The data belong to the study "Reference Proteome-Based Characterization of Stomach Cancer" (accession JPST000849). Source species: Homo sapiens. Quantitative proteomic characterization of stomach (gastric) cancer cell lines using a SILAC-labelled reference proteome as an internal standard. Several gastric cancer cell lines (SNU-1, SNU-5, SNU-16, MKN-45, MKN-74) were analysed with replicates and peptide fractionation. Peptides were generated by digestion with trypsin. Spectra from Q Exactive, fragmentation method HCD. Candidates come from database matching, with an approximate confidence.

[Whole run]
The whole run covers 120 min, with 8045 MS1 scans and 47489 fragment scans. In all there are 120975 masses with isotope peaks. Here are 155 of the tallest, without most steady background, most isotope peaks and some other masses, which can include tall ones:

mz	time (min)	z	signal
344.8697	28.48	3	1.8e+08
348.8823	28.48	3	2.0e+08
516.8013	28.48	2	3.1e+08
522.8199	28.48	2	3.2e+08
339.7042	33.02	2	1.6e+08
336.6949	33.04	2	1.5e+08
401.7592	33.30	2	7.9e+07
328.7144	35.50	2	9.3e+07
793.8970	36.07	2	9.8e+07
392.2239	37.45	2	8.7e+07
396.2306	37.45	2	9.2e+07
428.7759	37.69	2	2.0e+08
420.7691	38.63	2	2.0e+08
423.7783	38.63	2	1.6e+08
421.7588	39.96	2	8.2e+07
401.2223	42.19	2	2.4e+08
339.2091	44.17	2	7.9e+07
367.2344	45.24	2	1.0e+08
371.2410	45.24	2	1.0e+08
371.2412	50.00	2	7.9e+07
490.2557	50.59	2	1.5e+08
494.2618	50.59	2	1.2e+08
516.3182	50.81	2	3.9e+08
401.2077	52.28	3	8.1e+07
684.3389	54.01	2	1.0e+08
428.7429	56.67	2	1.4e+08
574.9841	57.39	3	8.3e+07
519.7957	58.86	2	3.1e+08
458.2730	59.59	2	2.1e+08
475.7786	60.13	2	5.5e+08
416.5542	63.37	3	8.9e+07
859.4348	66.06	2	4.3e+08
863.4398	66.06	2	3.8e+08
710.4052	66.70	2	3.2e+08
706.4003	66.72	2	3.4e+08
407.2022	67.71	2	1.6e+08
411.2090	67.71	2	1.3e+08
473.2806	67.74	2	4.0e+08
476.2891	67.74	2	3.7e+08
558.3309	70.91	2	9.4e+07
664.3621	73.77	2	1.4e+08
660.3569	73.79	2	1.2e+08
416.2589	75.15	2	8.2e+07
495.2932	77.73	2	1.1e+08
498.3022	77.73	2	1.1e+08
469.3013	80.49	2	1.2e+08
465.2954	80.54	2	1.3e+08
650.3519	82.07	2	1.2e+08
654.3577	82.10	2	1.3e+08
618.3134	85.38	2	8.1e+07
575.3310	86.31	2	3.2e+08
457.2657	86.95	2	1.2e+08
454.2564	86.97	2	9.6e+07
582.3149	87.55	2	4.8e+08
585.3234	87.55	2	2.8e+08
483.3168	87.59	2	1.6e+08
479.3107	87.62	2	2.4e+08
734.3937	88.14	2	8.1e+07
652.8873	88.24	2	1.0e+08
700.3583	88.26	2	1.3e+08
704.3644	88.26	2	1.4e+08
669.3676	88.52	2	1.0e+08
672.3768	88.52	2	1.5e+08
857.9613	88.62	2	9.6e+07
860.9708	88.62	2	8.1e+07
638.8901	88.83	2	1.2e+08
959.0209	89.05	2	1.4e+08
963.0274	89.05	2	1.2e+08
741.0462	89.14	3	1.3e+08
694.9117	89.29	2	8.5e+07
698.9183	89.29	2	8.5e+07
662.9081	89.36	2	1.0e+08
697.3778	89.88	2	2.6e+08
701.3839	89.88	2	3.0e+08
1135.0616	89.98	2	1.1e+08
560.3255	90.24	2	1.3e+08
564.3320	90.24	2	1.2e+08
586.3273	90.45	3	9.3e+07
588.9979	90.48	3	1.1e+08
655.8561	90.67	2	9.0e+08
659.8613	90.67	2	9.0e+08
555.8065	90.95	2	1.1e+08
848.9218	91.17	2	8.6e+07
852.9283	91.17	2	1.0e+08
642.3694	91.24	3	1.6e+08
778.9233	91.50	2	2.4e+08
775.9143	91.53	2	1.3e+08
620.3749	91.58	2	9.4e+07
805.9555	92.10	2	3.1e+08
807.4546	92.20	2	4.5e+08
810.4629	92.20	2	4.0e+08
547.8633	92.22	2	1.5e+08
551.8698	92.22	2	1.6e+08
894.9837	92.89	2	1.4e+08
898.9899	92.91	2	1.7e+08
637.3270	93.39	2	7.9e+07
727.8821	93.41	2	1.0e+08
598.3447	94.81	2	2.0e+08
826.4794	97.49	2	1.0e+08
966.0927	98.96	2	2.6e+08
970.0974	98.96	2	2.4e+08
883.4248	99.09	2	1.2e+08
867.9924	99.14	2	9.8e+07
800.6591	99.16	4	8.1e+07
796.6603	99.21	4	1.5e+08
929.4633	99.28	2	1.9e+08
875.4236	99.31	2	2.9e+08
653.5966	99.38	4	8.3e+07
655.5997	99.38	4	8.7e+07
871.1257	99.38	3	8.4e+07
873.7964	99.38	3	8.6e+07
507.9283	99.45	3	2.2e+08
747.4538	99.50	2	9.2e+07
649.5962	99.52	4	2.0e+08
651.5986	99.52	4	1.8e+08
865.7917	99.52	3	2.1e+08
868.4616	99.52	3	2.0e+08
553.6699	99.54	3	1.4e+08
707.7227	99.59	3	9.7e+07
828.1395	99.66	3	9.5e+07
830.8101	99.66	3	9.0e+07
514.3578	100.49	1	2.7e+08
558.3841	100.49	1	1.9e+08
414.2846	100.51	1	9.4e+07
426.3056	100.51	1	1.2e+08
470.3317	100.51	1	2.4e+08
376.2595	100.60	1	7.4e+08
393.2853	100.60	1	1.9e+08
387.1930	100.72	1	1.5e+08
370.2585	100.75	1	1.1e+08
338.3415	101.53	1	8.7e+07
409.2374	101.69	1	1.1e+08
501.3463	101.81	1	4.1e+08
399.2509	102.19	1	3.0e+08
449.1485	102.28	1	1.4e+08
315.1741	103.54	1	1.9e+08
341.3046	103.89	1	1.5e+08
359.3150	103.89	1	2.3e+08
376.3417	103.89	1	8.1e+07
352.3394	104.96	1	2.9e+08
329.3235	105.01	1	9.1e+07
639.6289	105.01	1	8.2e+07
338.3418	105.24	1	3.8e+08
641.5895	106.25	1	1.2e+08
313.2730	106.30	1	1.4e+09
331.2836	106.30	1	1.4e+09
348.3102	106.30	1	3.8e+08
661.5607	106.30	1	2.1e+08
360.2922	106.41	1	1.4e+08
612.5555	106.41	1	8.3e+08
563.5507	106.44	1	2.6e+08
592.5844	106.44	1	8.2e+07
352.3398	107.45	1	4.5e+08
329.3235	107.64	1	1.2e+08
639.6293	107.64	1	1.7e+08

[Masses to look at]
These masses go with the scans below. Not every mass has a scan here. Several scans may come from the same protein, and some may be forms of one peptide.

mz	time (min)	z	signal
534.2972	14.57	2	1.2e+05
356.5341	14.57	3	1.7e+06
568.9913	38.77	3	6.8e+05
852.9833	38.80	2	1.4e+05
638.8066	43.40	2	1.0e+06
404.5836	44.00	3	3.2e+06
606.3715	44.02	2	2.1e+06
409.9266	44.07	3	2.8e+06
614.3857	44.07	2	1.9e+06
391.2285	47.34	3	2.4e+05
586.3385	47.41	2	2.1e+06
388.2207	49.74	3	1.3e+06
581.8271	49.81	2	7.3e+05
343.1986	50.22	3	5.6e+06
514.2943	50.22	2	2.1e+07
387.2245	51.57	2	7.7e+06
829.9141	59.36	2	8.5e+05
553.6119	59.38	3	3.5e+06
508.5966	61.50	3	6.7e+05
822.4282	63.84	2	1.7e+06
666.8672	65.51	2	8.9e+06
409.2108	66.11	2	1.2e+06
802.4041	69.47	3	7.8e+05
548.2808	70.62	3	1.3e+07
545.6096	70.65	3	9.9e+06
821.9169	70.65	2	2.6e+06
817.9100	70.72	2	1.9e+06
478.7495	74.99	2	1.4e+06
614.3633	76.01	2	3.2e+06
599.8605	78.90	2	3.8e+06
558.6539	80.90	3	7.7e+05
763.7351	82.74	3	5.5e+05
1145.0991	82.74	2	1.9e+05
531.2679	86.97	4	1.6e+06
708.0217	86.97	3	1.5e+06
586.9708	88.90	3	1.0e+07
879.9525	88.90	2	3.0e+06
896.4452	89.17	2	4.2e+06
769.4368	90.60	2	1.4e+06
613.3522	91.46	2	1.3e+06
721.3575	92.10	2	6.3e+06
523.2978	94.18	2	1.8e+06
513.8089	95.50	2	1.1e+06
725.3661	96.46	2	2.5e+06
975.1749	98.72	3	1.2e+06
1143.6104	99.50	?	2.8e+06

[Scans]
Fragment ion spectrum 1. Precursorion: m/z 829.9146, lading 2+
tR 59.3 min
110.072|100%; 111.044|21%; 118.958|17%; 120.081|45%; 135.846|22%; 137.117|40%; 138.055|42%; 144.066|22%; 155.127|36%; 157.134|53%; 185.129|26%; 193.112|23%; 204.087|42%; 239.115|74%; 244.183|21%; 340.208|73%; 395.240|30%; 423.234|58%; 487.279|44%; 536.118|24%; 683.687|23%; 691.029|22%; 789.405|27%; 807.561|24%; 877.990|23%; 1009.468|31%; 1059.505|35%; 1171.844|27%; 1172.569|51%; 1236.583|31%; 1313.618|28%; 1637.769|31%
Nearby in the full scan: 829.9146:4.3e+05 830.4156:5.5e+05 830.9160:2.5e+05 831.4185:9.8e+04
First choice: AITHLNNNFM[Oxidation]FGQK[Label:13C(6)15N(2)]
Match confidence: 85%
Source protein: Heterogeneous nuclear ribonucleoprotein L (HNRNPL, P14866)
Peak annotations:
  155.13 y1
  340.21 y3
  487.28 y4
  1009.47 y8
  1236.58 y10
  185.13 b2
  423.23 b4
  1172.57 b10
  137.12 y1-H2O
  1059.51 y9-CH4SO
  157.13 a2
  395.24 a4
  239.12 internal TH
  110.07 imm H
  120.08 imm F

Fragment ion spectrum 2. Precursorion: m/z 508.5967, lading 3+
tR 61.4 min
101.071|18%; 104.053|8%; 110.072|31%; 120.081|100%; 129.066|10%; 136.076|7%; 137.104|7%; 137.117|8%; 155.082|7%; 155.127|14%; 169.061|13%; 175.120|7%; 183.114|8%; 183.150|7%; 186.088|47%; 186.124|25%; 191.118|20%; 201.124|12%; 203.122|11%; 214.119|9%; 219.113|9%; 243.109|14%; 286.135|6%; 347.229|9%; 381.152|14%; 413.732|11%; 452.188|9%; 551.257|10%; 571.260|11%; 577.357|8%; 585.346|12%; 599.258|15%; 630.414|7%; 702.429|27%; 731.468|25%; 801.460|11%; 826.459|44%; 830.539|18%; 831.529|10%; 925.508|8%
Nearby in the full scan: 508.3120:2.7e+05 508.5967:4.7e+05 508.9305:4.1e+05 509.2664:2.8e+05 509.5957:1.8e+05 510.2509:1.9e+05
First choice: FADQHVPGSPFSVK[Label:13C(6)15N(2)]
Match confidence: 80%
Source protein: Filamin-A (FLNA, P21333), if the peptide is right
Peak annotations:
  155.13 y1
  585.35 y5
  826.46 y8
  413.73 y8^2
  219.11 b2
  599.26 b5
  137.12 y1-H2O
  191.12 a2
  571.26 a5
  155.08 internal PG
  381.15 internal DQH
  452.19 internal ADQH
  101.07 imm Q
  110.07 imm H
  120.08 imm F

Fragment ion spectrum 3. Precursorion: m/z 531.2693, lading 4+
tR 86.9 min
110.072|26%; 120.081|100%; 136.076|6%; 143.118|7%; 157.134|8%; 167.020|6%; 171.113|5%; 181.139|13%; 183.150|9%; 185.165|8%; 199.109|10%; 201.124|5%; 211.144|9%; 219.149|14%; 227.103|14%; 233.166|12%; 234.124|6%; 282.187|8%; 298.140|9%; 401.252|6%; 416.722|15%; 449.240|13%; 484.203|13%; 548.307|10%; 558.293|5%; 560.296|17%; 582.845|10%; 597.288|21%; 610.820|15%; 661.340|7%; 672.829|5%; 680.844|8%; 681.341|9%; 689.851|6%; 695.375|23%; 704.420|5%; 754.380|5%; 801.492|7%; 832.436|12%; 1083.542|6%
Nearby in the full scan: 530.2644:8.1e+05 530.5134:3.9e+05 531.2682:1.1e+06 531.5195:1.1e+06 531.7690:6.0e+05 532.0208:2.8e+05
First choice: LPEAADFGTTSSLHFVHMR[Label:13C(6)]
Match confidence: 99%
Source protein: G-rich sequence factor 1 (GRSF1, Q12849)
Peak annotations:
  181.14 y1
  449.24 y3
  548.31 y4
  695.38 y5
  832.44 y6
  416.72 y6^2
  560.30 y9^2
  610.82 y10^2
  661.34 y11^2
  689.85 y12^2
  211.14 b2
  597.29 b6
  680.84 y12-H2O^2
  681.34 y12-NH3^2
  754.38 y13-H2O^2
  183.15 a2
  199.11 internal PE-CO
  201.12 internal SL
  227.10 internal PE
  298.14 internal PEA
  484.20 internal PEAAD
  110.07 imm H
  120.08 imm F

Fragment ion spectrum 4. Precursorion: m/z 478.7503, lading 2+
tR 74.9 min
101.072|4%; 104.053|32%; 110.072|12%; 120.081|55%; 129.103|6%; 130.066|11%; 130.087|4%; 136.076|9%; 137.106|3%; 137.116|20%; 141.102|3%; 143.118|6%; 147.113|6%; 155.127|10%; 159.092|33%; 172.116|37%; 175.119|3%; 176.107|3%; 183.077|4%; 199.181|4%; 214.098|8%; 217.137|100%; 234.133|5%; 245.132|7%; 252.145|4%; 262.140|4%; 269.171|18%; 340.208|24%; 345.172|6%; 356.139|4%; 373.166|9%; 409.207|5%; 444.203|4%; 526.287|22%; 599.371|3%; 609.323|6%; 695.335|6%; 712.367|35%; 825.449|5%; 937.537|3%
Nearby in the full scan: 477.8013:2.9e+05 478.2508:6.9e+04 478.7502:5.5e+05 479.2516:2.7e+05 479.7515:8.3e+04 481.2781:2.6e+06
First choice: MIWWANK[Label:13C(6)15N(2)]
Match confidence: 99%
Source protein: Stalled ribosome sensor GCN1 (GCN1, Q92616)
Peak annotations:
  155.13 y1
  269.17 y2
  340.21 y3
  526.29 y4
  712.37 y5
  825.45 y6
  245.13 b2
  137.12 y1-H2O
  252.15 y2-NH3
  695.34 y5-NH3
  217.14 a2
  345.17 internal WW-CO
  373.17 internal WW
  444.20 internal WWA
  104.05 imm M
  159.09 imm W

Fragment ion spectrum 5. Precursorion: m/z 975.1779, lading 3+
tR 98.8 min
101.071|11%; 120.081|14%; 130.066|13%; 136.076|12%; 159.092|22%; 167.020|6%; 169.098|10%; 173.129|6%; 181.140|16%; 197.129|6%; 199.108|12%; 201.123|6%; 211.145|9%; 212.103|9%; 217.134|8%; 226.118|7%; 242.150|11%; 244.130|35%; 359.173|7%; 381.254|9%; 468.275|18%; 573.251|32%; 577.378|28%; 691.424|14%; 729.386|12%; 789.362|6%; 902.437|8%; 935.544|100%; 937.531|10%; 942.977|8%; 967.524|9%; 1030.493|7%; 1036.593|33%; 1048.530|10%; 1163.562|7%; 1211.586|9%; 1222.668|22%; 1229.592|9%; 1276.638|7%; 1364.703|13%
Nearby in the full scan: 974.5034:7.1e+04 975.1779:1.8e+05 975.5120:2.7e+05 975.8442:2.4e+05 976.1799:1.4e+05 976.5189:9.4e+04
First choice: SGVISDTELQQALSNGTWTPFNPVTVR[Label:13C(6)]
Match confidence: 90%
Source protein: Programmed cell death protein 6 (PDCD6, O75340)
Peak annotations:
  181.14 y1
  381.25 y3
  577.38 y5
  691.42 y6
  935.54 y8
  468.28 y8^2
  1036.59 y9
  1222.67 y10
  244.13 b3
  789.36 b8
  902.44 b9
  1030.49 b10
  1229.59 b12
  226.12 b3-H2O
  1211.59 b12-H2O
  173.13 internal IS-CO
  197.13 internal PV
  199.11 internal TP
  201.12 internal IS
  212.10 internal NP
  242.15 internal LQ
  359.17 internal PFN
  101.07 imm Q
  120.08 imm F
  159.09 imm W

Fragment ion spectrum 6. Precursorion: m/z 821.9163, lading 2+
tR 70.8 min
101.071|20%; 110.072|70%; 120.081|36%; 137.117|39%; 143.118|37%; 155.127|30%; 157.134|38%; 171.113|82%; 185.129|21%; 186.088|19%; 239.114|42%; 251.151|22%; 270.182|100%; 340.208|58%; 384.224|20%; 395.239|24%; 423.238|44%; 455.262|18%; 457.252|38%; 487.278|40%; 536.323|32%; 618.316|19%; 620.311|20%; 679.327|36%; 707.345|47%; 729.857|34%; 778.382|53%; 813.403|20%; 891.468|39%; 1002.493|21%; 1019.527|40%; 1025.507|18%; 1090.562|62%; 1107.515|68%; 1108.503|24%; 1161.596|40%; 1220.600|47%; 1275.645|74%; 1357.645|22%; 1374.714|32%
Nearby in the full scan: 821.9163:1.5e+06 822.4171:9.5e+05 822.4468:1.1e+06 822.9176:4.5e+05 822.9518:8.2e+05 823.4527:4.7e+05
Compared with scan 1, the neutral mass is about 16.00 Da lighter. The peaks in common include scan 1's b2, b4, y1, y3 and y4. Shifted by that mass: scan 1's y10 to 1220.60.
First choice: AITHLNNNFMFGQK[Label:13C(6)15N(2)]
Match confidence: 99%
Source protein: Heterogeneous nuclear ribonucleoprotein L (HNRNPL, P14866)
Peak annotations:
  155.13 y1
  340.21 y3
  487.28 y4
  618.32 y5
  1107.52 y9
  1220.60 y10
  1357.65 y11
  679.33 y11^2
  729.86 y12^2
  185.13 b2
  423.24 b4
  536.32 b5
  1025.51 b9
  137.12 y1-H2O
  157.13 a2
  395.24 a4
  813.40 precursor-NH3^2
  186.09 internal GQ
  239.11 internal TH
  251.15 internal HL
  101.07 imm Q
  110.07 imm H
  120.08 imm F

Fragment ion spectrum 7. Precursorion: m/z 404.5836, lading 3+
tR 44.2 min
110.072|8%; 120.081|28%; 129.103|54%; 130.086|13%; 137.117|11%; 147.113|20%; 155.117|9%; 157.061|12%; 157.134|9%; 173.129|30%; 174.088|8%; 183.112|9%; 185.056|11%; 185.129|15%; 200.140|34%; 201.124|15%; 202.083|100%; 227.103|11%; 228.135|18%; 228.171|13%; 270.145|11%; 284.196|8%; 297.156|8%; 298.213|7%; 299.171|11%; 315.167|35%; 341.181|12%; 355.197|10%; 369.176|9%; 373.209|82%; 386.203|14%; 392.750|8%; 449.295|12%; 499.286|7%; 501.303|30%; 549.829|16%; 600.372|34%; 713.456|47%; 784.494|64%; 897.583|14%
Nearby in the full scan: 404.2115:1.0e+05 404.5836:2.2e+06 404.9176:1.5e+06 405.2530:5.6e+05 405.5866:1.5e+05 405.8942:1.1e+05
First choice: LSNLALVKPEK
Match confidence: 99%
Source protein: Programmed cell death protein 5 (PDCD5, O14737)
Peak annotations:
  147.11 y1
  373.21 y3
  501.30 y4
  600.37 y5
  713.46 y6
  784.49 y7
  392.75 y7^2
  897.58 y8
  449.30 y8^2
  549.83 y10^2
  201.12 b2
  315.17 b3
  499.29 b5
  129.10 y1-H2O
  130.09 y1-NH3
  355.20 y3-H2O
  183.11 b2-H2O
  297.16 b3-H2O
  173.13 a2
  157.13 internal LA-CO
  174.09 internal SN-CO
  185.13 internal LA
  200.14 internal NL-CO
  202.08 internal SN
  227.10 internal PE
  228.14 internal NL
  228.17 internal VK
  284.20 internal ALV
  298.21 internal LAL
  299.17 internal NLA
  386.20 internal SNLA

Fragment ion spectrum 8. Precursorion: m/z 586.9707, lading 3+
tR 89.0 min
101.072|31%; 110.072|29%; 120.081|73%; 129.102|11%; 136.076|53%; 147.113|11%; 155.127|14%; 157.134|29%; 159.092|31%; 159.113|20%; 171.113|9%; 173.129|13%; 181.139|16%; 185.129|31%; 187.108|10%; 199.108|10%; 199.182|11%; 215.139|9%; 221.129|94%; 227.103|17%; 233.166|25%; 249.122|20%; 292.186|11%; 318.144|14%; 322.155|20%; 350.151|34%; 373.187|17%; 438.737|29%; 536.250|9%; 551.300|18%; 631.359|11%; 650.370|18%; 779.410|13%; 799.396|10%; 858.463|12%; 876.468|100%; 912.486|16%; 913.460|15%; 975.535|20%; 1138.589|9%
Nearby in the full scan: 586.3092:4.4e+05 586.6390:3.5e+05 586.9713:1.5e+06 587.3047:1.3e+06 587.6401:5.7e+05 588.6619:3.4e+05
First choice: TFSVWYVPEVTGTHK[Label:13C(6)15N(2)]
Match confidence: 99%
Source protein: Filamin-A (FLNA, P21333)
Peak annotations:
  155.13 y1
  292.19 y2
  551.30 y5
  650.37 y6
  779.41 y7
  876.47 y8
  438.74 y8^2
  975.54 y9
  1138.59 y10
  249.12 b2
  858.46 y8-H2O
  318.14 b3-H2O
  221.13 a2
  159.11 internal SV-CO
  187.11 internal SV
  199.11 internal PE-CO
  227.10 internal PE
  322.16 internal WY-CO
  350.15 internal WY
  373.19 internal SVW
  536.25 internal SVWY
  110.07 imm H
  120.08 imm F
  136.08 imm Y
  159.09 imm W

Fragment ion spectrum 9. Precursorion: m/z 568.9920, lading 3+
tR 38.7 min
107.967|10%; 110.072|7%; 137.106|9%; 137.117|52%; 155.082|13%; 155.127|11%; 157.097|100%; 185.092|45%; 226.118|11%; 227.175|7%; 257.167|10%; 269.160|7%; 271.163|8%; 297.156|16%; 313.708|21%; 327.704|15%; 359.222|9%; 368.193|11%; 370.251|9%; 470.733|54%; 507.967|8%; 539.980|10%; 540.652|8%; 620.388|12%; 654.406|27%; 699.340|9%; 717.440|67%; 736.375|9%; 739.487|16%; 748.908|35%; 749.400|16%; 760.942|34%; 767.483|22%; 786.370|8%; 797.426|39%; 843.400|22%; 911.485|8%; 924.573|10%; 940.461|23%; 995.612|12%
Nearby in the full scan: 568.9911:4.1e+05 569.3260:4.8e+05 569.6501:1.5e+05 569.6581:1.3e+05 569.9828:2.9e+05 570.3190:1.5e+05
First choice: SPPGAAASAAAK[Label:13C(6)15N(2)]PPPLSAK[Label:13C(6)15N(2)]
Match confidence: 85%
Source protein: Interferon regulatory factor 2-binding protein 2 (IRF2BP2, Q7Z5L9)
Peak annotations:
  155.13 y1
  620.39 y6
  717.44 y7
  359.22 y7^2
  924.57 y9
  995.61 y10
  760.94 y17^2
  539.98 y18^3
  185.09 b2
  137.12 y1-H2O
  157.10 a2
  226.12 internal PGA
  297.16 internal PGAA
  368.19 internal PGAAA

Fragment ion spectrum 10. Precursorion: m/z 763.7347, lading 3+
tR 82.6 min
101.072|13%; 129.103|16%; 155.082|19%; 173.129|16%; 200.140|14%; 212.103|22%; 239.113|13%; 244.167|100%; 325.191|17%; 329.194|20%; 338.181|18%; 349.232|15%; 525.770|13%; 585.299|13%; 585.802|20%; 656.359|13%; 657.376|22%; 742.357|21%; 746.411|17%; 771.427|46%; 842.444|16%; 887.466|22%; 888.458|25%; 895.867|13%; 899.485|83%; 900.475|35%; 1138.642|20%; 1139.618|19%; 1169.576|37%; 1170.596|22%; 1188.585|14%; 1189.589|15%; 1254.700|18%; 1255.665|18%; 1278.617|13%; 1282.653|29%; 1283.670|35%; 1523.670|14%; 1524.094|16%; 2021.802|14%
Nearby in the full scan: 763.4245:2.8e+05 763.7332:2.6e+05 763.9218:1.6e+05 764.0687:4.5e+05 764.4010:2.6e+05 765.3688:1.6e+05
First choice: GPMTGGIQGPGPINIGAGGPPQGPR[Label:13C(6)]
Match confidence: 90%
Source protein: Cleavage stimulation factor subunit 2 tau variant (CSTF2T, Q9H0L4)
Peak annotations:
  657.38 y6
  329.19 y6^2
  771.43 y8
  842.44 y9
  899.49 y10
  155.08 b2
  742.36 b8
  212.10 internal GPG
  325.19 internal PIN
  101.07 imm Q

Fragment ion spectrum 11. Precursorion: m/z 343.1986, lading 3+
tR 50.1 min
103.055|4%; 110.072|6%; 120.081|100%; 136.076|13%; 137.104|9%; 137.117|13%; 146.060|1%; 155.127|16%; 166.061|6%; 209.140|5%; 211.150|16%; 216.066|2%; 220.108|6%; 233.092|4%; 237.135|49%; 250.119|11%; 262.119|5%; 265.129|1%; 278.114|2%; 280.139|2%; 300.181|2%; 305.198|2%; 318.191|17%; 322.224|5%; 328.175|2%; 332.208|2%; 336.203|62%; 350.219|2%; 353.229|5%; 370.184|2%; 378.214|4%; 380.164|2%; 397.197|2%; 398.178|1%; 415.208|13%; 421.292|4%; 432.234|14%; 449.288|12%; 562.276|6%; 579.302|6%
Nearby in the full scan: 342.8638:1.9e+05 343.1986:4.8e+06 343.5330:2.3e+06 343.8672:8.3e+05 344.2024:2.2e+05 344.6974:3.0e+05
First choice: VHVIFNYK[Label:13C(6)15N(2)]
Match confidence: 99%
Source protein: Calreticulin (CALR, P27797)
Peak annotations:
  155.13 y1
  318.19 y2
  432.23 y3
  579.30 y4
  237.14 b2
  336.20 b3
  449.29 b4
  137.12 y1-H2O
  300.18 y2-H2O
  415.21 y3-NH3
  562.28 y4-NH3
  209.14 a2
  421.29 a4
  250.12 internal NY-CO
  262.12 internal FN
  278.11 internal NY
  350.22 internal HVI
  110.07 imm H
  120.08 imm F
  136.08 imm Y

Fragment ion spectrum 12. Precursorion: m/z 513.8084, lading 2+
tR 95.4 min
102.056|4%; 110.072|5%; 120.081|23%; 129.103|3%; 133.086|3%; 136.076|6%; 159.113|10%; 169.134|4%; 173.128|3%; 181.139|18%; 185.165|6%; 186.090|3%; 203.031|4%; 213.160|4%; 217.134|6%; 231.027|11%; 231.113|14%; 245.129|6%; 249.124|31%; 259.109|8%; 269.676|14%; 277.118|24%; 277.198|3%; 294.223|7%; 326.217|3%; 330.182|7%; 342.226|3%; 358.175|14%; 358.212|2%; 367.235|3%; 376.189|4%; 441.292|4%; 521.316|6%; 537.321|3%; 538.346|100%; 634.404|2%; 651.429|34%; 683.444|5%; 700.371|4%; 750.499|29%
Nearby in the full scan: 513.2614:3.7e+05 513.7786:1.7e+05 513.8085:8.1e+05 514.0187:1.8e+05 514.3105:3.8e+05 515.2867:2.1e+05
First choice: EFVLPFLR[Label:13C(6)]
Match confidence: 99%
Source protein: Gem-associated protein 4 (GEMIN4, P57678)
Peak annotations:
  181.14 y1
  294.22 y2
  441.29 y3
  538.35 y4
  269.68 y4^2
  651.43 y5
  326.22 y5^2
  750.50 y6
  277.12 b2
  376.19 b3
  277.20 y2-NH3
  521.32 y4-NH3
  634.40 y5-NH3
  367.24 y6-NH3^2
  259.11 b2-H2O
  358.18 b3-H2O
  102.06 a1
  249.12 a2
  185.17 internal VL-CO
  213.16 internal VL
  217.13 internal PF-CO
  245.13 internal PF
  358.21 internal LPF
  120.08 imm F

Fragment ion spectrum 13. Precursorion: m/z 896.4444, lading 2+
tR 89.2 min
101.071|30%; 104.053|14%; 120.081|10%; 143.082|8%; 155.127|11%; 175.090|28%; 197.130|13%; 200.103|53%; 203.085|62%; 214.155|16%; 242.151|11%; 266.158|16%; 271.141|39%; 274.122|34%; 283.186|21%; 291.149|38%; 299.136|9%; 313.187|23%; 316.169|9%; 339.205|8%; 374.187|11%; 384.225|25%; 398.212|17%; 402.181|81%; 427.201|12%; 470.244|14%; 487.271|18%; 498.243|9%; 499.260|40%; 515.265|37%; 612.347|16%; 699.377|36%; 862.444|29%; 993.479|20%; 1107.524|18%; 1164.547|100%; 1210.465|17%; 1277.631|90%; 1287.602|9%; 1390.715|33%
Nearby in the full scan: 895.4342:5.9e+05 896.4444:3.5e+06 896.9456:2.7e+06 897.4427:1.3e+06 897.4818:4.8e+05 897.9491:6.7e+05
First choice: MAAQIIGNMYSLTDQK[Label:13C(6)15N(2)]
Match confidence: 99%
Source protein: Stalled ribosome sensor GCN1 (GCN1, Q92616)
Peak annotations:
  155.13 y1
  283.19 y2
  398.21 y3
  499.26 y4
  612.35 y5
  699.38 y6
  862.44 y7
  993.48 y8
  1107.52 y9
  1164.55 y10
  1277.63 y11
  1390.72 y12
  203.09 b2
  274.12 b3
  402.18 b4
  515.27 b5
  266.16 y2-NH3
  498.24 b5-NH3
  175.09 a2
  374.19 a4
  487.27 a5
  143.08 internal AA
  200.10 internal AQ
  214.16 internal QI-CO
  242.15 internal QI
  271.14 internal AAQ
  313.19 internal AQI
  384.23 internal AAQI
  101.07 imm Q
  104.05 imm M

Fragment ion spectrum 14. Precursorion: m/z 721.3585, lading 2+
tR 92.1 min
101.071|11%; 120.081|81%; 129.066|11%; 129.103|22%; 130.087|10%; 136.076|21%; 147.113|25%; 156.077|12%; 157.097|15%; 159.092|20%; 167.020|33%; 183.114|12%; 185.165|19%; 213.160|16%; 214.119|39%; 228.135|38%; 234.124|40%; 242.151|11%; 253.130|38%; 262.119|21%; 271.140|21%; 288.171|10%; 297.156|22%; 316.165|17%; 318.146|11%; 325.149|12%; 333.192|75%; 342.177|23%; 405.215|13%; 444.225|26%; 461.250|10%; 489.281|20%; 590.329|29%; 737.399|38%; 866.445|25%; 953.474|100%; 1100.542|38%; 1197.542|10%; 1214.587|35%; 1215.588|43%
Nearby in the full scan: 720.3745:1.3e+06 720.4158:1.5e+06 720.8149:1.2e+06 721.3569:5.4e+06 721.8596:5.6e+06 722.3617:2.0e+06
First choice: AGVNFSEFTGVWK
Match confidence: 99%
Source protein: Programmed cell death protein 6 (PDCD6, O75340)
Peak annotations:
  147.11 y1
  333.19 y2
  489.28 y4
  590.33 y5
  737.40 y6
  866.45 y7
  953.47 y8
  1100.54 y9
  1214.59 y10
  129.07 b2
  228.14 b3
  342.18 b4
  129.10 y1-H2O
  130.09 y1-NH3
  316.17 y2-NH3
  325.15 b4-NH3
  101.07 a2
  157.10 internal GV
  214.12 internal VN
  234.12 internal NF-CO
  262.12 internal NF
  271.14 internal GVN
  405.22 internal FTGV
  444.23 internal TGVW
  120.08 imm F
  159.09 imm W
  1215.59 y10+i

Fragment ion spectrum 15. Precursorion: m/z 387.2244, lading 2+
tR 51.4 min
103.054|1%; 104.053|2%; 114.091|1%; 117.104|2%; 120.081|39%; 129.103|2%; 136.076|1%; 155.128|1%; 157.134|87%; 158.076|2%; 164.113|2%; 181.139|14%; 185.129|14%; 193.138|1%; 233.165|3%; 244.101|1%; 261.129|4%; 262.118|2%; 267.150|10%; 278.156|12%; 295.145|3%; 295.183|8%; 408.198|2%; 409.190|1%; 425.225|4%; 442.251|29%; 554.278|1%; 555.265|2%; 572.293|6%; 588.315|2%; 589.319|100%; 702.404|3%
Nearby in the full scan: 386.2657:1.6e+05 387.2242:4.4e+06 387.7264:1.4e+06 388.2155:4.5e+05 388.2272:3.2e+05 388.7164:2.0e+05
First choice: AIFAGYK[Label:2H(4)]
Match confidence: 35%
Source protein: Large ribosomal subunit protein eL33 (RPL35A, P18077), if the peptide is right
Peak annotations:
  442.25 y4
  589.32 y5
  702.40 y6
  185.13 b2
  572.29 y5-NH3
  157.13 a2
  120.08 imm F
  136.08 imm Y

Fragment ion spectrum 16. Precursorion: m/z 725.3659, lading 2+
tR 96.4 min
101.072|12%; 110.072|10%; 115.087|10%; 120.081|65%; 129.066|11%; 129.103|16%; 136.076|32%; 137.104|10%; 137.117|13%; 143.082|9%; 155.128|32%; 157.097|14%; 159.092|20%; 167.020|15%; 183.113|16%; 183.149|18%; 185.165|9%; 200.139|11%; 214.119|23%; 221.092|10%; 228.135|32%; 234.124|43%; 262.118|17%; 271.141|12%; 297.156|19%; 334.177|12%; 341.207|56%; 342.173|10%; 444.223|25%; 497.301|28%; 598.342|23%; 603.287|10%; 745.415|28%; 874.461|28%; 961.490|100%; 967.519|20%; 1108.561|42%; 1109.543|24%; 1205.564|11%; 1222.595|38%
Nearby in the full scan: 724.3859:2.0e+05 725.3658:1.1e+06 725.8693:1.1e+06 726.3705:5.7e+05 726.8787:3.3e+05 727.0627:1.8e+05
Against scan 14, this peptide measures about 8.01 Da heavier. Recurring here: that scan's b2 and b3. Shifted by that mass: scan 14's y1 to 155.13, y2 to 341.21, y4 to 497.30, y5 to 598.34, y6 to 745.42.
First choice: AGVNFSEFTGVWK[Label:13C(6)15N(2)]
Match confidence: 99%
Source protein: Programmed cell death protein 6 (PDCD6, O75340)
Peak annotations:
  155.13 y1
  341.21 y2
  497.30 y4
  598.34 y5
  745.42 y6
  874.46 y7
  961.49 y8
  1108.56 y9
  1222.60 y10
  129.07 b2
  228.14 b3
  1109.54 b11
  137.12 y1-H2O
  1205.56 y10-NH3
  603.29 y10-NH3^2
  101.07 a2
  200.14 a3
  129.10 internal GV-CO
  157.10 internal GV
  214.12 internal VN
  234.12 internal NF-CO
  262.12 internal NF
  271.14 internal GVN
  444.22 internal TGVW
  120.08 imm F
  159.09 imm W

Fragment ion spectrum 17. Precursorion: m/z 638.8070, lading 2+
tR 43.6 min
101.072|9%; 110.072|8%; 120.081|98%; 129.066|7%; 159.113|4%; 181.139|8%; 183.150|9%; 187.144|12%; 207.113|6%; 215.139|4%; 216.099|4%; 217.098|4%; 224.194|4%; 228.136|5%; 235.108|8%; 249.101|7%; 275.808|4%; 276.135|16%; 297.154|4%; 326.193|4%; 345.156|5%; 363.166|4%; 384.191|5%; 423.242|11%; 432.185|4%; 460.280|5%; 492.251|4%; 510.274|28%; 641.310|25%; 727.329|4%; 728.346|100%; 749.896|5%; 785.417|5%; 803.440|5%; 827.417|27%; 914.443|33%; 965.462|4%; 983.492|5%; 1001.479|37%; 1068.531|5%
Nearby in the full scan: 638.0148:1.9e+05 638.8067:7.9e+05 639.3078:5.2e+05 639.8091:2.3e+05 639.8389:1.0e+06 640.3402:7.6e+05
First choice: GAFSSVSMSGGAGR[Label:13C(6)]
Match confidence: 99%
Source protein: Keratin, type II cytoskeletal 4 (KRT4, P19013) (or a close relative), a common contaminant
Peak annotations:
  181.14 y1
  423.24 y5
  510.27 y6
  641.31 y7
  728.35 y8
  827.42 y9
  914.44 y10
  1001.48 y11
  129.07 b2
  276.14 b3
  363.17 b4
  345.16 b4-H2O
  432.19 b5-H2O
  101.07 a2
  207.11 internal FS-CO
  217.10 internal FS-H2O
  235.11 internal FS
  120.08 imm F

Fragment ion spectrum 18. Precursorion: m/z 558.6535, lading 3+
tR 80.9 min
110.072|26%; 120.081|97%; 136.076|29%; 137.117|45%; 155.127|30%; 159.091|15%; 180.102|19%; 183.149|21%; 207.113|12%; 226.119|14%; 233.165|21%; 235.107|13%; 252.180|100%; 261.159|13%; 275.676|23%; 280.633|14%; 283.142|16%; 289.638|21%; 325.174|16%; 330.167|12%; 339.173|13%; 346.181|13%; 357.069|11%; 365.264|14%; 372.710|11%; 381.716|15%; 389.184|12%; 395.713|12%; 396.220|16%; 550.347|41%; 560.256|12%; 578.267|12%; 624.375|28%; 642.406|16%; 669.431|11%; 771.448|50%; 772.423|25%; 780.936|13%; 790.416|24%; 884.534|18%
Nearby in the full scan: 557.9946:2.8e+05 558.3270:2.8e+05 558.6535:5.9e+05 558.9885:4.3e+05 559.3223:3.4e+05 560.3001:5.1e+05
First choice: LPGGHQTVLFSATLPK[Label:13C(6)15N(2)]
Match confidence: 99%
Source protein: ATP-dependent RNA helicase DDX54 (DDX54, Q8TDD1)
Peak annotations:
  155.13 y1
  252.18 y2
  365.26 y3
  624.38 y6
  771.45 y7
  884.53 y8
  780.94 y15^2
  346.18 b7^2
  790.42 b8
  395.71 b8^2
  137.12 y1-H2O
  183.15 a2
  207.11 internal FS-CO
  233.17 internal LF-CO
  235.11 internal FS
  261.16 internal LF
  578.27 internal PGGHQT
  110.07 imm H
  120.08 imm F

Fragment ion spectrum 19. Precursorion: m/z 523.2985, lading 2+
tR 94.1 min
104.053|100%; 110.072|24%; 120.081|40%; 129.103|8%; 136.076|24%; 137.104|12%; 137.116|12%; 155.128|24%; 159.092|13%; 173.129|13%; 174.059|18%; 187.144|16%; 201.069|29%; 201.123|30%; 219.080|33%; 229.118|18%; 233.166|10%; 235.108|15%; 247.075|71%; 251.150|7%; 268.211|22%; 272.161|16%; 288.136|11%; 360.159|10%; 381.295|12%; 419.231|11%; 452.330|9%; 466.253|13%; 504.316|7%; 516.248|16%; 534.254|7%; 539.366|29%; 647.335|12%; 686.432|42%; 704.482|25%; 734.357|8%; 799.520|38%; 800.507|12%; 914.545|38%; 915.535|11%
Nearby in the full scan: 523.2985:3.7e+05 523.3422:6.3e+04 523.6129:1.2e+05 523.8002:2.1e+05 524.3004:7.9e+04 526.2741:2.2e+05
First choice: MDLFSALIK[Label:13C(6)15N(2)]
Match confidence: 99%
Source protein: (E3-independent) E2 ubiquitin-conjugating enzyme (UBE2O, Q9C0C9)
Peak annotations:
  155.13 y1
  268.21 y2
  381.30 y3
  452.33 y4
  539.37 y5
  686.43 y6
  799.52 y7
  914.55 y8
  247.08 b2
  360.16 b3
  137.12 y1-H2O
  219.08 a2
  201.12 internal DL-CO
  229.12 internal DL
  235.11 internal FS
  272.16 internal SAL
  419.23 internal LFSA
  104.05 imm M
  120.08 imm F

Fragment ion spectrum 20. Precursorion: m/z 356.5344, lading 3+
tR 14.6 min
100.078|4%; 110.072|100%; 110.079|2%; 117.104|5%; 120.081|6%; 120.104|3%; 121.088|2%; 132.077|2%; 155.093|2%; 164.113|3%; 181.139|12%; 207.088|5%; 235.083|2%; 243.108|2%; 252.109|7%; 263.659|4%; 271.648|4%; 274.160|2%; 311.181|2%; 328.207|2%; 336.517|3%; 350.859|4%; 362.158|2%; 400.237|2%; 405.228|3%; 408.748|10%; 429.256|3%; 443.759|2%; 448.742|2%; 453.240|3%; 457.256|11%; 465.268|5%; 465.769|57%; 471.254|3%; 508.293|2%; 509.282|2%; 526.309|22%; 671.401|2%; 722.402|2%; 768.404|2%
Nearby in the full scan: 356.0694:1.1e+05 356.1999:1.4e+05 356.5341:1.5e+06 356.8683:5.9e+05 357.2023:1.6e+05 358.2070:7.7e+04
First choice: HNQR[Label:13C(6)]PTFR[Label:13C(6)]
Match confidence: 99%
Source protein: Filamin-A (FLNA, P21333)
Peak annotations:
  181.14 y1
  328.21 y2
  429.26 y3
  526.31 y4
  263.66 y4^2
  408.75 y6^2
  465.77 y7^2
  252.11 b2
  271.65 b4^2
  164.11 y1-NH3
  311.18 y2-NH3
  508.29 y4-H2O
  509.28 y4-NH3
  671.40 y5-NH3
  400.24 y6-NH3^2
  457.26 y7-NH3^2
  235.08 b2-NH3
  362.16 b3-H2O
  350.86 precursor-NH3^3
  243.11 internal NQ
  405.23 internal NQR[Label:13C(6)]
  110.07 imm H
  120.08 imm F

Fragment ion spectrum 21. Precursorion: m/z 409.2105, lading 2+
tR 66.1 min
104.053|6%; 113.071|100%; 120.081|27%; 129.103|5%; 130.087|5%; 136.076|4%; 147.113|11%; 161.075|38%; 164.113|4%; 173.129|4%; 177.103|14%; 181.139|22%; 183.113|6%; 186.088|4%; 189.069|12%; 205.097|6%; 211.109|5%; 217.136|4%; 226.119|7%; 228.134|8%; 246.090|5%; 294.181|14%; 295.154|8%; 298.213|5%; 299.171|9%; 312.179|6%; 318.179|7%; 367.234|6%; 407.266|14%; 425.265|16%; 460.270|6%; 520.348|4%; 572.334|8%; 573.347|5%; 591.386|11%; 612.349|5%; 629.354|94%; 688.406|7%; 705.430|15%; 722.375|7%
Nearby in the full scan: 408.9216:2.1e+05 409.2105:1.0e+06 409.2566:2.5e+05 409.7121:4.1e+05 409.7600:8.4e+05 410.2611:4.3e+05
First choice: GMGFLMR[Label:13C(6)]
Match confidence: 99%
Source protein: Stalled ribosome sensor GCN1 (GCN1, Q92616)
Peak annotations:
  181.14 y1
  312.18 y2
  425.27 y3
  572.33 y4
  629.35 y5
  189.07 b2
  246.09 b3
  164.11 y1-NH3
  295.15 y2-NH3
  161.08 a2
  177.10 internal GF-CO
  205.10 internal GF
  318.18 internal GFL
  104.05 imm M
  120.08 imm F

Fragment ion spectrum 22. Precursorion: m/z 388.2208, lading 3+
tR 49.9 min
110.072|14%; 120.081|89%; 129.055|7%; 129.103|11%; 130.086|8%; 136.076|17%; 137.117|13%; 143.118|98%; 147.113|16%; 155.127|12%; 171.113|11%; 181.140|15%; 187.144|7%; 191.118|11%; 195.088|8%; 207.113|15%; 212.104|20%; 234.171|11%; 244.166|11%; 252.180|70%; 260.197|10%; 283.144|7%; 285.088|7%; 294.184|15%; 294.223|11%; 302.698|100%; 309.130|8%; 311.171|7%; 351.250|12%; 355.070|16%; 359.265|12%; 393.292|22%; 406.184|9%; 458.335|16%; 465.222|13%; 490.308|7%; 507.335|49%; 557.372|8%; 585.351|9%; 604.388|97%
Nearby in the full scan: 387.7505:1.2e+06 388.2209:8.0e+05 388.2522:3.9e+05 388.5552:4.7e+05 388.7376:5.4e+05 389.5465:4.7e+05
First choice: NGHVGISFVPK[Label:13C(6)15N(2)]
Match confidence: 99%
Source protein: Filamin-A (FLNA, P21333)
Peak annotations:
  155.13 y1
  252.18 y2
  351.25 y3
  585.35 y5
  309.13 b3
  465.22 b5
  137.12 y1-H2O
  234.17 y2-H2O
  110.07 imm H
  120.08 imm F

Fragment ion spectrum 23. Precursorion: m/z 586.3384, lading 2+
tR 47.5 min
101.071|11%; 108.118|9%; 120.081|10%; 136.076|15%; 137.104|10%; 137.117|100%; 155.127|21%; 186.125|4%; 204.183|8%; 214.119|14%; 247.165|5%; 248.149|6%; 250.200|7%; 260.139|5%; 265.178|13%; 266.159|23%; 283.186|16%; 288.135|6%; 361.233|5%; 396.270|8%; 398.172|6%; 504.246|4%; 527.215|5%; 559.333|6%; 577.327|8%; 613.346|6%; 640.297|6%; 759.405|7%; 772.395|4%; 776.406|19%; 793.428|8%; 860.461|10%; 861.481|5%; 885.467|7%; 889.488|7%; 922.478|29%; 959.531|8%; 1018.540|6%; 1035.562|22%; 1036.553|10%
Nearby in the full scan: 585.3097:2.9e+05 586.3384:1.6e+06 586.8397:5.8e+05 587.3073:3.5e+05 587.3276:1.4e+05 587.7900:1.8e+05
First choice: K[Label:13C(6)15N(2)]LESFYIQK[Label:13C(6)15N(2)]
Match confidence: 99%
Source protein: Beta-hexosaminidase subunit beta (HEXB, P07686)
Peak annotations:
  155.13 y1
  283.19 y2
  396.27 y3
  559.33 y4
  793.43 y6
  922.48 y7
  1035.56 y8
  250.20 b2
  613.35 b5
  776.41 b6
  889.49 b7
  137.12 y1-H2O
  265.18 y2-H2O
  266.16 y2-NH3
  1018.54 y8-NH3
  361.23 b3-H2O
  577.33 precursor-H2O^2
  398.17 internal SFY
  527.22 internal ESFY
  101.07 imm Q
  120.08 imm F
  136.08 imm Y

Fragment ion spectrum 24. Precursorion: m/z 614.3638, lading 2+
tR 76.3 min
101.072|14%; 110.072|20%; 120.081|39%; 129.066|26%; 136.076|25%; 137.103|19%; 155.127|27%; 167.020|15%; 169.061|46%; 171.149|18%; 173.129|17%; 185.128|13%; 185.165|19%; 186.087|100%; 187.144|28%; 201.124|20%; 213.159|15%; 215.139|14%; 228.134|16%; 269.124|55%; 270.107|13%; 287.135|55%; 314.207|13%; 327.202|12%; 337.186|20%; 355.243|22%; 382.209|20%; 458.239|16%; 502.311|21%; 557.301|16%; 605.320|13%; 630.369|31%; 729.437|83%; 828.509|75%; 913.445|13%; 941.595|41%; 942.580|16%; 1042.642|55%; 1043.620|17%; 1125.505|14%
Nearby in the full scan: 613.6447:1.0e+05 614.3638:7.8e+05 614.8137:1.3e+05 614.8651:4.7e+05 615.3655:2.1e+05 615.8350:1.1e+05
First choice: GQTLVVQFTVK[Label:13C(6)15N(2)]
Match confidence: 99%
Source protein: Calreticulin (CALR, P27797)
Peak annotations:
  155.13 y1
  355.24 y3
  502.31 y4
  630.37 y5
  729.44 y6
  828.51 y7
  941.60 y8
  1042.64 y9
  186.09 b2
  287.14 b3
  169.06 b2-NH3
  269.12 b3-H2O
  270.11 b3-NH3
  382.21 b4-H2O
  173.13 internal TV-CO
  185.17 internal LV-CO
  187.14 internal TL-CO
  201.12 internal TV
  213.16 internal LV
  215.14 internal TL
  228.13 internal VQ
  314.21 internal TLV
  327.20 internal VVQ
  101.07 imm Q
  120.08 imm F

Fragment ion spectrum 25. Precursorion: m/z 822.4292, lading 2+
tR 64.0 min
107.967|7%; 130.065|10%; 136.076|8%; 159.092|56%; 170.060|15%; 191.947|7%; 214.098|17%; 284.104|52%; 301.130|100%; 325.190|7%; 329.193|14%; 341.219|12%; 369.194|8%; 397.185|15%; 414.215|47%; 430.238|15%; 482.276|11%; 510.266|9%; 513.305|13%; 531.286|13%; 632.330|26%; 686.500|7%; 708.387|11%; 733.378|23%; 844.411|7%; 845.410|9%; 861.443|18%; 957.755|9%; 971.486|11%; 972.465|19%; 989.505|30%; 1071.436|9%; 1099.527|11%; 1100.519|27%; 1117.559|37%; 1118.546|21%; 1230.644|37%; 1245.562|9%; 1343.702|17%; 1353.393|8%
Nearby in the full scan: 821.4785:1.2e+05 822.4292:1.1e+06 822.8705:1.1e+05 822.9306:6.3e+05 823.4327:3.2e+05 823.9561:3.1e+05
First choice: WNLLQQQTTTTSSK[Label:13C(6)15N(2)]
Match confidence: 99%
Source protein: Keratin, type II cytoskeletal 4 (KRT4, P19013) (or a close relative), a common contaminant
Peak annotations:
  329.19 y3
  430.24 y4
  531.29 y5
  632.33 y6
  733.38 y7
  861.44 y8
  989.51 y9
  1117.56 y10
  1230.64 y11
  1343.70 y12
  301.13 b2
  414.22 b3
  844.41 y8-NH3
  971.49 y9-H2O
  972.47 y9-NH3
  1099.53 y10-H2O
  1100.52 y10-NH3
  284.10 b2-NH3
  397.19 b3-NH3
  510.27 b4-NH3
  341.22 internal NLL
  159.09 imm W

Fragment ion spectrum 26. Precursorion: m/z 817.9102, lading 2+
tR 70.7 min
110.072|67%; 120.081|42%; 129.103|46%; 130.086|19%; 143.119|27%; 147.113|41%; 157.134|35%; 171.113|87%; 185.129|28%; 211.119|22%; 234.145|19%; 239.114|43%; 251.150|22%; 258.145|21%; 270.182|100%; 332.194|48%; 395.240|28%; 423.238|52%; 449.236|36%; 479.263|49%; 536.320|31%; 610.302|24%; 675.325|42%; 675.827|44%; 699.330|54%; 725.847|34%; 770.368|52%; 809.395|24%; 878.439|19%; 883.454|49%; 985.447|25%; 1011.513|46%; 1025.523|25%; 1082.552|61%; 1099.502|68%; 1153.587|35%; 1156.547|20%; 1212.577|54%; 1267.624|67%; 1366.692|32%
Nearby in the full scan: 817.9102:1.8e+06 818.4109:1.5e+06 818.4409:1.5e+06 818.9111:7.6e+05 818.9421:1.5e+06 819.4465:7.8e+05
Against scan 6, this peptide measures about 8.01 Da lighter. The peaks in common include that scan's b2, b4, b5 and b9. Moved by the same mass: scan 6's y1 to 147.11, y3 to 332.19, y4 to 479.26, y5 to 610.30, y9 to 1099.50.
First choice: AITHLNNNFMFGQK
Match confidence: 99%
Source protein: Heterogeneous nuclear ribonucleoprotein L (HNRNPL, P14866)
Peak annotations:
  147.11 y1
  332.19 y3
  479.26 y4
  610.30 y5
  985.45 y8
  1099.50 y9
  1212.58 y10
  675.33 y11^2
  725.85 y12^2
  185.13 b2
  423.24 b4
  536.32 b5
  878.44 b8
  1025.52 b9
  1156.55 b10
  129.10 y1-H2O
  130.09 y1-NH3
  258.15 y2-NH3
  157.13 a2
  395.24 a4
  809.40 precursor-NH3^2
  211.12 internal TH-CO
  239.11 internal TH
  251.15 internal HL
  110.07 imm H
  120.08 imm F
  675.83 y11^2+i
Probable second peptide in the scan: AVVVNAAQLASYSQSK, 2+, precursor 818.44. Ions: b2 171.11, y2 234.15, b3 270.18, y4 449.24, y6 699.33, y7 770.37, y8 883.45, y9 1011.51, y10 1082.55, y11 1153.59, y12 1267.62, y13 1366.69

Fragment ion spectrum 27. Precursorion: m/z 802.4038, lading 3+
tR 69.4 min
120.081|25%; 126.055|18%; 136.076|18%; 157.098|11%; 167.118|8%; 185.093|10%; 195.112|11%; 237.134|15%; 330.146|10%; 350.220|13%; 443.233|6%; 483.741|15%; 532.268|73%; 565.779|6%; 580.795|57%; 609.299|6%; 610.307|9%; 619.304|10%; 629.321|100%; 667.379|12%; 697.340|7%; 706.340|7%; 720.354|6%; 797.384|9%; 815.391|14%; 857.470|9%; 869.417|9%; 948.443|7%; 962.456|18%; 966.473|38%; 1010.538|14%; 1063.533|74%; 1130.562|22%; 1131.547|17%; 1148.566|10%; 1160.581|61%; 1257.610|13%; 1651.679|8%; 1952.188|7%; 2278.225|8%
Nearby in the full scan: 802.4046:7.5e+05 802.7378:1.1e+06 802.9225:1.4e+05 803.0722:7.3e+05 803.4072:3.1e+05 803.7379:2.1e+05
First choice: IPMTPTSSFVSPPPPTASPHSNR
Match confidence: 90%
Source protein: Interferon regulatory factor 2-binding protein 2 (IRF2BP2, Q7Z5L9)
Peak annotations:
  610.31 y5
  697.34 y6
  869.42 y8
  966.47 y9
  483.74 y9^2
  1063.53 y10
  532.27 y10^2
  1160.58 y11
  580.80 y11^2
  629.32 y12^2
  443.23 b4
  815.39 b8
  962.46 b9
  1148.57 b11
  797.38 b8-H2O
  1130.56 b11-H2O
  157.10 internal SP-CO
  167.12 internal PP-CO
  185.09 internal SP
  195.11 internal PP
  330.15 internal PMT
  619.30 internal PTSSFV
  120.08 imm F

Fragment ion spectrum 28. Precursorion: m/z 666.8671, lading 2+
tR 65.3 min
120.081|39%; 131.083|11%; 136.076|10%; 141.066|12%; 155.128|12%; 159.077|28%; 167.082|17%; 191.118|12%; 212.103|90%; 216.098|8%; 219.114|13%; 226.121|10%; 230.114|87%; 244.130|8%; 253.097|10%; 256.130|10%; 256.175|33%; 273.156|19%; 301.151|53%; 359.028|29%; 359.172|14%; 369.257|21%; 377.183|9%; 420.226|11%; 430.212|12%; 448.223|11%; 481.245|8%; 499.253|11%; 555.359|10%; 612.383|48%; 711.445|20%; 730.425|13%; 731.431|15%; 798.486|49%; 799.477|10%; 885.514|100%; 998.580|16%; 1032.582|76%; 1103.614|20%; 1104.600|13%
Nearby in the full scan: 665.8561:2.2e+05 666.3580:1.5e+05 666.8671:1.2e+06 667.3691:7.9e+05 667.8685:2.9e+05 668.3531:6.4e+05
First choice: ASAAFSSVGSVITK[Label:13C(6)15N(2)]
Match confidence: 99%
Source protein: Tumor protein D52 (TPD52, P55327)
Peak annotations:
  155.13 y1
  256.18 y2
  369.26 y3
  555.36 y5
  612.38 y6
  711.45 y7
  798.49 y8
  885.51 y9
  1032.58 y10
  1103.61 y11
  159.08 b2
  230.11 b3
  301.15 b4
  448.22 b5
  141.07 b2-H2O
  212.10 b3-H2O
  430.21 b5-H2O
  131.08 a2
  273.16 a4
  420.23 a5
  191.12 internal AF-CO
  219.11 internal AF
  226.12 internal SVG-H2O
  244.13 internal SVG
  377.18 internal SAAF
  120.08 imm F

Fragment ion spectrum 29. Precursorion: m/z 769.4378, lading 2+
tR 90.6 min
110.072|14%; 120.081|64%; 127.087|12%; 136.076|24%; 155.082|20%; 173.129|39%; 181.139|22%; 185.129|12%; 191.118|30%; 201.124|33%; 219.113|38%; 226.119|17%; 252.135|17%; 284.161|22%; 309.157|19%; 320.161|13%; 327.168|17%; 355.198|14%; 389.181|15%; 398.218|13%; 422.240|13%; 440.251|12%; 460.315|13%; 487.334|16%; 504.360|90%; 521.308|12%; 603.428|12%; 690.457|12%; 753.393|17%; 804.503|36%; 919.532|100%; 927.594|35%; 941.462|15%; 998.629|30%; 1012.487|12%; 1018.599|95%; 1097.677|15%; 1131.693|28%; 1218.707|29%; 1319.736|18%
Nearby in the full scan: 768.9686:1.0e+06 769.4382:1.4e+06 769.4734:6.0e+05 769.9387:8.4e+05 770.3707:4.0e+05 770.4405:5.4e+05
First choice: FATSLVDNSVPLLR[Label:13C(6)]
Match confidence: 99%
Source protein: E3 ubiquitin-protein ligase RNF213 (RNF213, Q63HN8)
Peak annotations:
  181.14 y1
  504.36 y4
  603.43 y5
  690.46 y6
  804.50 y7
  919.53 y8
  1018.60 y9
  1131.69 y10
  1218.71 y11
  219.11 b2
  320.16 b3
  487.33 y4-NH3
  389.18 b4-H2O
  191.12 a2
  173.13 internal SL-CO
  201.12 internal SL
  284.16 internal SVP
  120.08 imm F

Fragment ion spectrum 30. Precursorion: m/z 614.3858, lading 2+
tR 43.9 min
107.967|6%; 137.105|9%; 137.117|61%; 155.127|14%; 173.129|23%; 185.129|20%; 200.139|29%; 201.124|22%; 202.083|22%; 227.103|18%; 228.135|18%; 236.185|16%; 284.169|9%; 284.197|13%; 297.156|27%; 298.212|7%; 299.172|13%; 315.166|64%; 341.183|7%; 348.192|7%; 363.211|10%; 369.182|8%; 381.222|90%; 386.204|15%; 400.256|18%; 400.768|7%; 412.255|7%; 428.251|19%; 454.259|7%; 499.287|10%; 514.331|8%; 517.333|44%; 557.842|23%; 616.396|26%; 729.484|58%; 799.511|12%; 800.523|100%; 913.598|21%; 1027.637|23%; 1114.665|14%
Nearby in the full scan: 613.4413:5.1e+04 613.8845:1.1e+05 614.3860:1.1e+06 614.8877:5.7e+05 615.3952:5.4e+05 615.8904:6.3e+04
Compared with scan 7, this peptide measures about 16.03 Da heavier. The peaks in common include scan 7's b2, b3 and b5. Moved by the same mass, divided by the ion's charge: that scan's y4 to 517.33, y5 to 616.40, y6 to 729.48, y7 to 800.52, y7^2 to 400.77.
First choice: LSNLALVK[Label:13C(6)15N(2)]PEK[Label:13C(6)15N(2)]
Match confidence: 99%
Source protein: Programmed cell death protein 5 (PDCD5, O14737)
Peak annotations:
  155.13 y1
  284.17 y2
  381.22 y3
  517.33 y4
  616.40 y5
  729.48 y6
  800.52 y7
  400.77 y7^2
  913.60 y8
  1027.64 y9
  514.33 y9^2
  1114.67 y10
  557.84 y10^2
  201.12 b2
  315.17 b3
  428.25 b4
  499.29 b5
  137.12 y1-H2O
  363.21 y3-H2O
  297.16 b3-H2O
  173.13 a2
  400.26 a4
  185.13 internal LA
  200.14 internal NL-CO
  202.08 internal SN
  227.10 internal PE
  228.14 internal NL
  236.19 internal VK[Label:13C(6)15N(2)]
  284.20 internal ALV
  298.21 internal LAL
  299.17 internal NLA
  386.20 internal SNLA
  412.26 internal NLAL

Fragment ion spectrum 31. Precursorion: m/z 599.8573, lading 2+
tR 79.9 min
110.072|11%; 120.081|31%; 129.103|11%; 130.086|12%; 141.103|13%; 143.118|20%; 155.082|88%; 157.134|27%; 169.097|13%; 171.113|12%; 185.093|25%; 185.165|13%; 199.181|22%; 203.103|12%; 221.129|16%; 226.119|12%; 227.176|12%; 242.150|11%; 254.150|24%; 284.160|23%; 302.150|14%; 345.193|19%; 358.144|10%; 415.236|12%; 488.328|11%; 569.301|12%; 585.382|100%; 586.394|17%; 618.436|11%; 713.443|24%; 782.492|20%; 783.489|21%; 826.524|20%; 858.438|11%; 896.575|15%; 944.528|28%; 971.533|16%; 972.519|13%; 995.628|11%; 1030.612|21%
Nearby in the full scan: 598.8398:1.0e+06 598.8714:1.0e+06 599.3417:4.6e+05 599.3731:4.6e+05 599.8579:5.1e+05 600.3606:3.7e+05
First choice: APGFLQPPPLR[Label:13C(6)]
Match confidence: 99%
Source protein: Polyadenylate-binding protein-interacting protein 1 (PAIP1, Q9H074)
Peak annotations:
  488.33 y4
  585.38 y5
  713.44 y6
  826.52 y7
  1030.61 y9
  169.10 b2
  226.12 b3
  141.10 a2
  302.15 internal PGF
  415.24 internal PGFL
  120.08 imm F

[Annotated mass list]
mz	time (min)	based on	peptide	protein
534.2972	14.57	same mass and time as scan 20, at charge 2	HNQR[Label:13C(6)]PTFR[Label:13C(6)]	FLNA
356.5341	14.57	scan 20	HNQR[Label:13C(6)]PTFR[Label:13C(6)]	FLNA
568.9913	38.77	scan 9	SPPGAAASAAAK[Label:13C(6)15N(2)]PPPLSAK[Label:13C(6)15N(2)]	IRF2BP2
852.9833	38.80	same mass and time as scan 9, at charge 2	SPPGAAASAAAK[Label:13C(6)15N(2)]PPPLSAK[Label:13C(6)15N(2)]	IRF2BP2
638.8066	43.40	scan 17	GAFSSVSMSGGAGR[Label:13C(6)]	KRT4 (or a close relative), a contaminant
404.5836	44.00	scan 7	LSNLALVKPEK	PDCD5
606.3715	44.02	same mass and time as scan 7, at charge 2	LSNLALVKPEK	PDCD5
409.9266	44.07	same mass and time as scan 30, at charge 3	LSNLALVK[Label:13C(6)15N(2)]PEK[Label:13C(6)15N(2)]	PDCD5
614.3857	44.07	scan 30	LSNLALVK[Label:13C(6)15N(2)]PEK[Label:13C(6)15N(2)]	PDCD5
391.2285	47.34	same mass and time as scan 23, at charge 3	K[Label:13C(6)15N(2)]LESFYIQK[Label:13C(6)15N(2)]	HEXB
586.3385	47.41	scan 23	K[Label:13C(6)15N(2)]LESFYIQK[Label:13C(6)15N(2)]	HEXB
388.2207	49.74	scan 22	NGHVGISFVPK[Label:13C(6)15N(2)]	FLNA
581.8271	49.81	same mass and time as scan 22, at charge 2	NGHVGISFVPK[Label:13C(6)15N(2)]	FLNA
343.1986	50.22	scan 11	VHVIFNYK[Label:13C(6)15N(2)]	CALR
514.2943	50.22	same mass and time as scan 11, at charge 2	VHVIFNYK[Label:13C(6)15N(2)]	CALR
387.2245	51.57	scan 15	AIFAGYK[Label:2H(4)] (only a guess)	RPL35A, if the peptide is right
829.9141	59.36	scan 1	AITHLNNNFM[Oxidation]FGQK[Label:13C(6)15N(2)]	HNRNPL
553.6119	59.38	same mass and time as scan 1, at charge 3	AITHLNNNFM[Oxidation]FGQK[Label:13C(6)15N(2)]	HNRNPL
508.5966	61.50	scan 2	FADQHVPGSPFSVK[Label:13C(6)15N(2)] (uncertain)	FLNA, if the peptide is right
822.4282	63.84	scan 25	WNLLQQQTTTTSSK[Label:13C(6)15N(2)]	KRT4 (or a close relative), a contaminant
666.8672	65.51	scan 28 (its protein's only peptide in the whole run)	ASAAFSSVGSVITK[Label:13C(6)15N(2)]	TPD52 (rests on one peptide)
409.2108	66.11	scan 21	GMGFLMR[Label:13C(6)]	GCN1
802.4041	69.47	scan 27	IPMTPTSSFVSPPPPTASPHSNR	IRF2BP2
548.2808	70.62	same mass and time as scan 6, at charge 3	AITHLNNNFMFGQK[Label:13C(6)15N(2)]	HNRNPL
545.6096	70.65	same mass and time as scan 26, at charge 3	AITHLNNNFMFGQK	HNRNPL
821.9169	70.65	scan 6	AITHLNNNFMFGQK[Label:13C(6)15N(2)]	HNRNPL
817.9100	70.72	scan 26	AITHLNNNFMFGQK	HNRNPL
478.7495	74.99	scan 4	MIWWANK[Label:13C(6)15N(2)]	GCN1
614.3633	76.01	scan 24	GQTLVVQFTVK[Label:13C(6)15N(2)]	CALR
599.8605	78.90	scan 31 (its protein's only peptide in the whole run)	APGFLQPPPLR[Label:13C(6)]	PAIP1 (rests on one peptide)
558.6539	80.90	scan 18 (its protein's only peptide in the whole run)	LPGGHQTVLFSATLPK[Label:13C(6)15N(2)]	DDX54 (rests on one peptide)
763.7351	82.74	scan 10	GPMTGGIQGPGPINIGAGGPPQGPR[Label:13C(6)]	CSTF2T
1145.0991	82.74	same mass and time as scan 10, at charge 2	GPMTGGIQGPGPINIGAGGPPQGPR[Label:13C(6)]	CSTF2T
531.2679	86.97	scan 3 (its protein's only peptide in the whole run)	LPEAADFGTTSSLHFVHMR[Label:13C(6)]	GRSF1 (rests on one peptide)
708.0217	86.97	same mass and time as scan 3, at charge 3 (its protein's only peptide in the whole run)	LPEAADFGTTSSLHFVHMR[Label:13C(6)]	GRSF1 (rests on one peptide)
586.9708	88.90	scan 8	TFSVWYVPEVTGTHK[Label:13C(6)15N(2)]	FLNA
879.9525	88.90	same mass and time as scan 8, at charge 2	TFSVWYVPEVTGTHK[Label:13C(6)15N(2)]	FLNA
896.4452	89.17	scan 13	MAAQIIGNMYSLTDQK[Label:13C(6)15N(2)]	GCN1
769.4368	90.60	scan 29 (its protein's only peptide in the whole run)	FATSLVDNSVPLLR[Label:13C(6)]	RNF213 (rests on one peptide)
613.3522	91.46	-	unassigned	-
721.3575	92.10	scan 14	AGVNFSEFTGVWK	PDCD6
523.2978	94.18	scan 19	MDLFSALIK[Label:13C(6)15N(2)]	UBE2O
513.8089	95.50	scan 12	EFVLPFLR[Label:13C(6)]	GEMIN4
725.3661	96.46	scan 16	AGVNFSEFTGVWK[Label:13C(6)15N(2)]	PDCD6
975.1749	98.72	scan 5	SGVISDTELQQALSNGTWTPFNPVTVR[Label:13C(6)]	PDCD6
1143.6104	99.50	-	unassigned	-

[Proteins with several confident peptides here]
- Scans 4, 13 and 21: 3 peptides of Stalled ribosome sensor GCN1 (GCN1, Q92616). These scans cover residues 1634-1649, 2531-2537 and 2573-2579 of its 2671 residues.
- Scans 5, 14 and 16: 2 peptides of Programmed cell death protein 6 (PDCD6, O75340). These scans cover residues 40-66 and 78-90 of its 191 residues.
- Scans 8, 20 and 22: 3 peptides of Filamin-A (FLNA, P21333). These scans cover residues 93-100, 341-355 and 2004-2014 of its 2647 residues. Scan 2 may belong here too.
- Scans 9 and 27: 2 peptides of Interferon regulatory factor 2-binding protein 2 (IRF2BP2, Q7Z5L9). These scans cover residues 71-89 and 389-411 of its 587 residues.
- Scans 11 and 24: 2 peptides of Calreticulin (CALR, P27797). These scans cover residues 88-98 and 144-151 of its 417 residues.
- Scans 17 and 25: 2 peptides of Keratin, type II cytoskeletal 4 (KRT4, P19013), a common contaminant. These scans cover residues 28-41 and 169-182 of its 520 residues.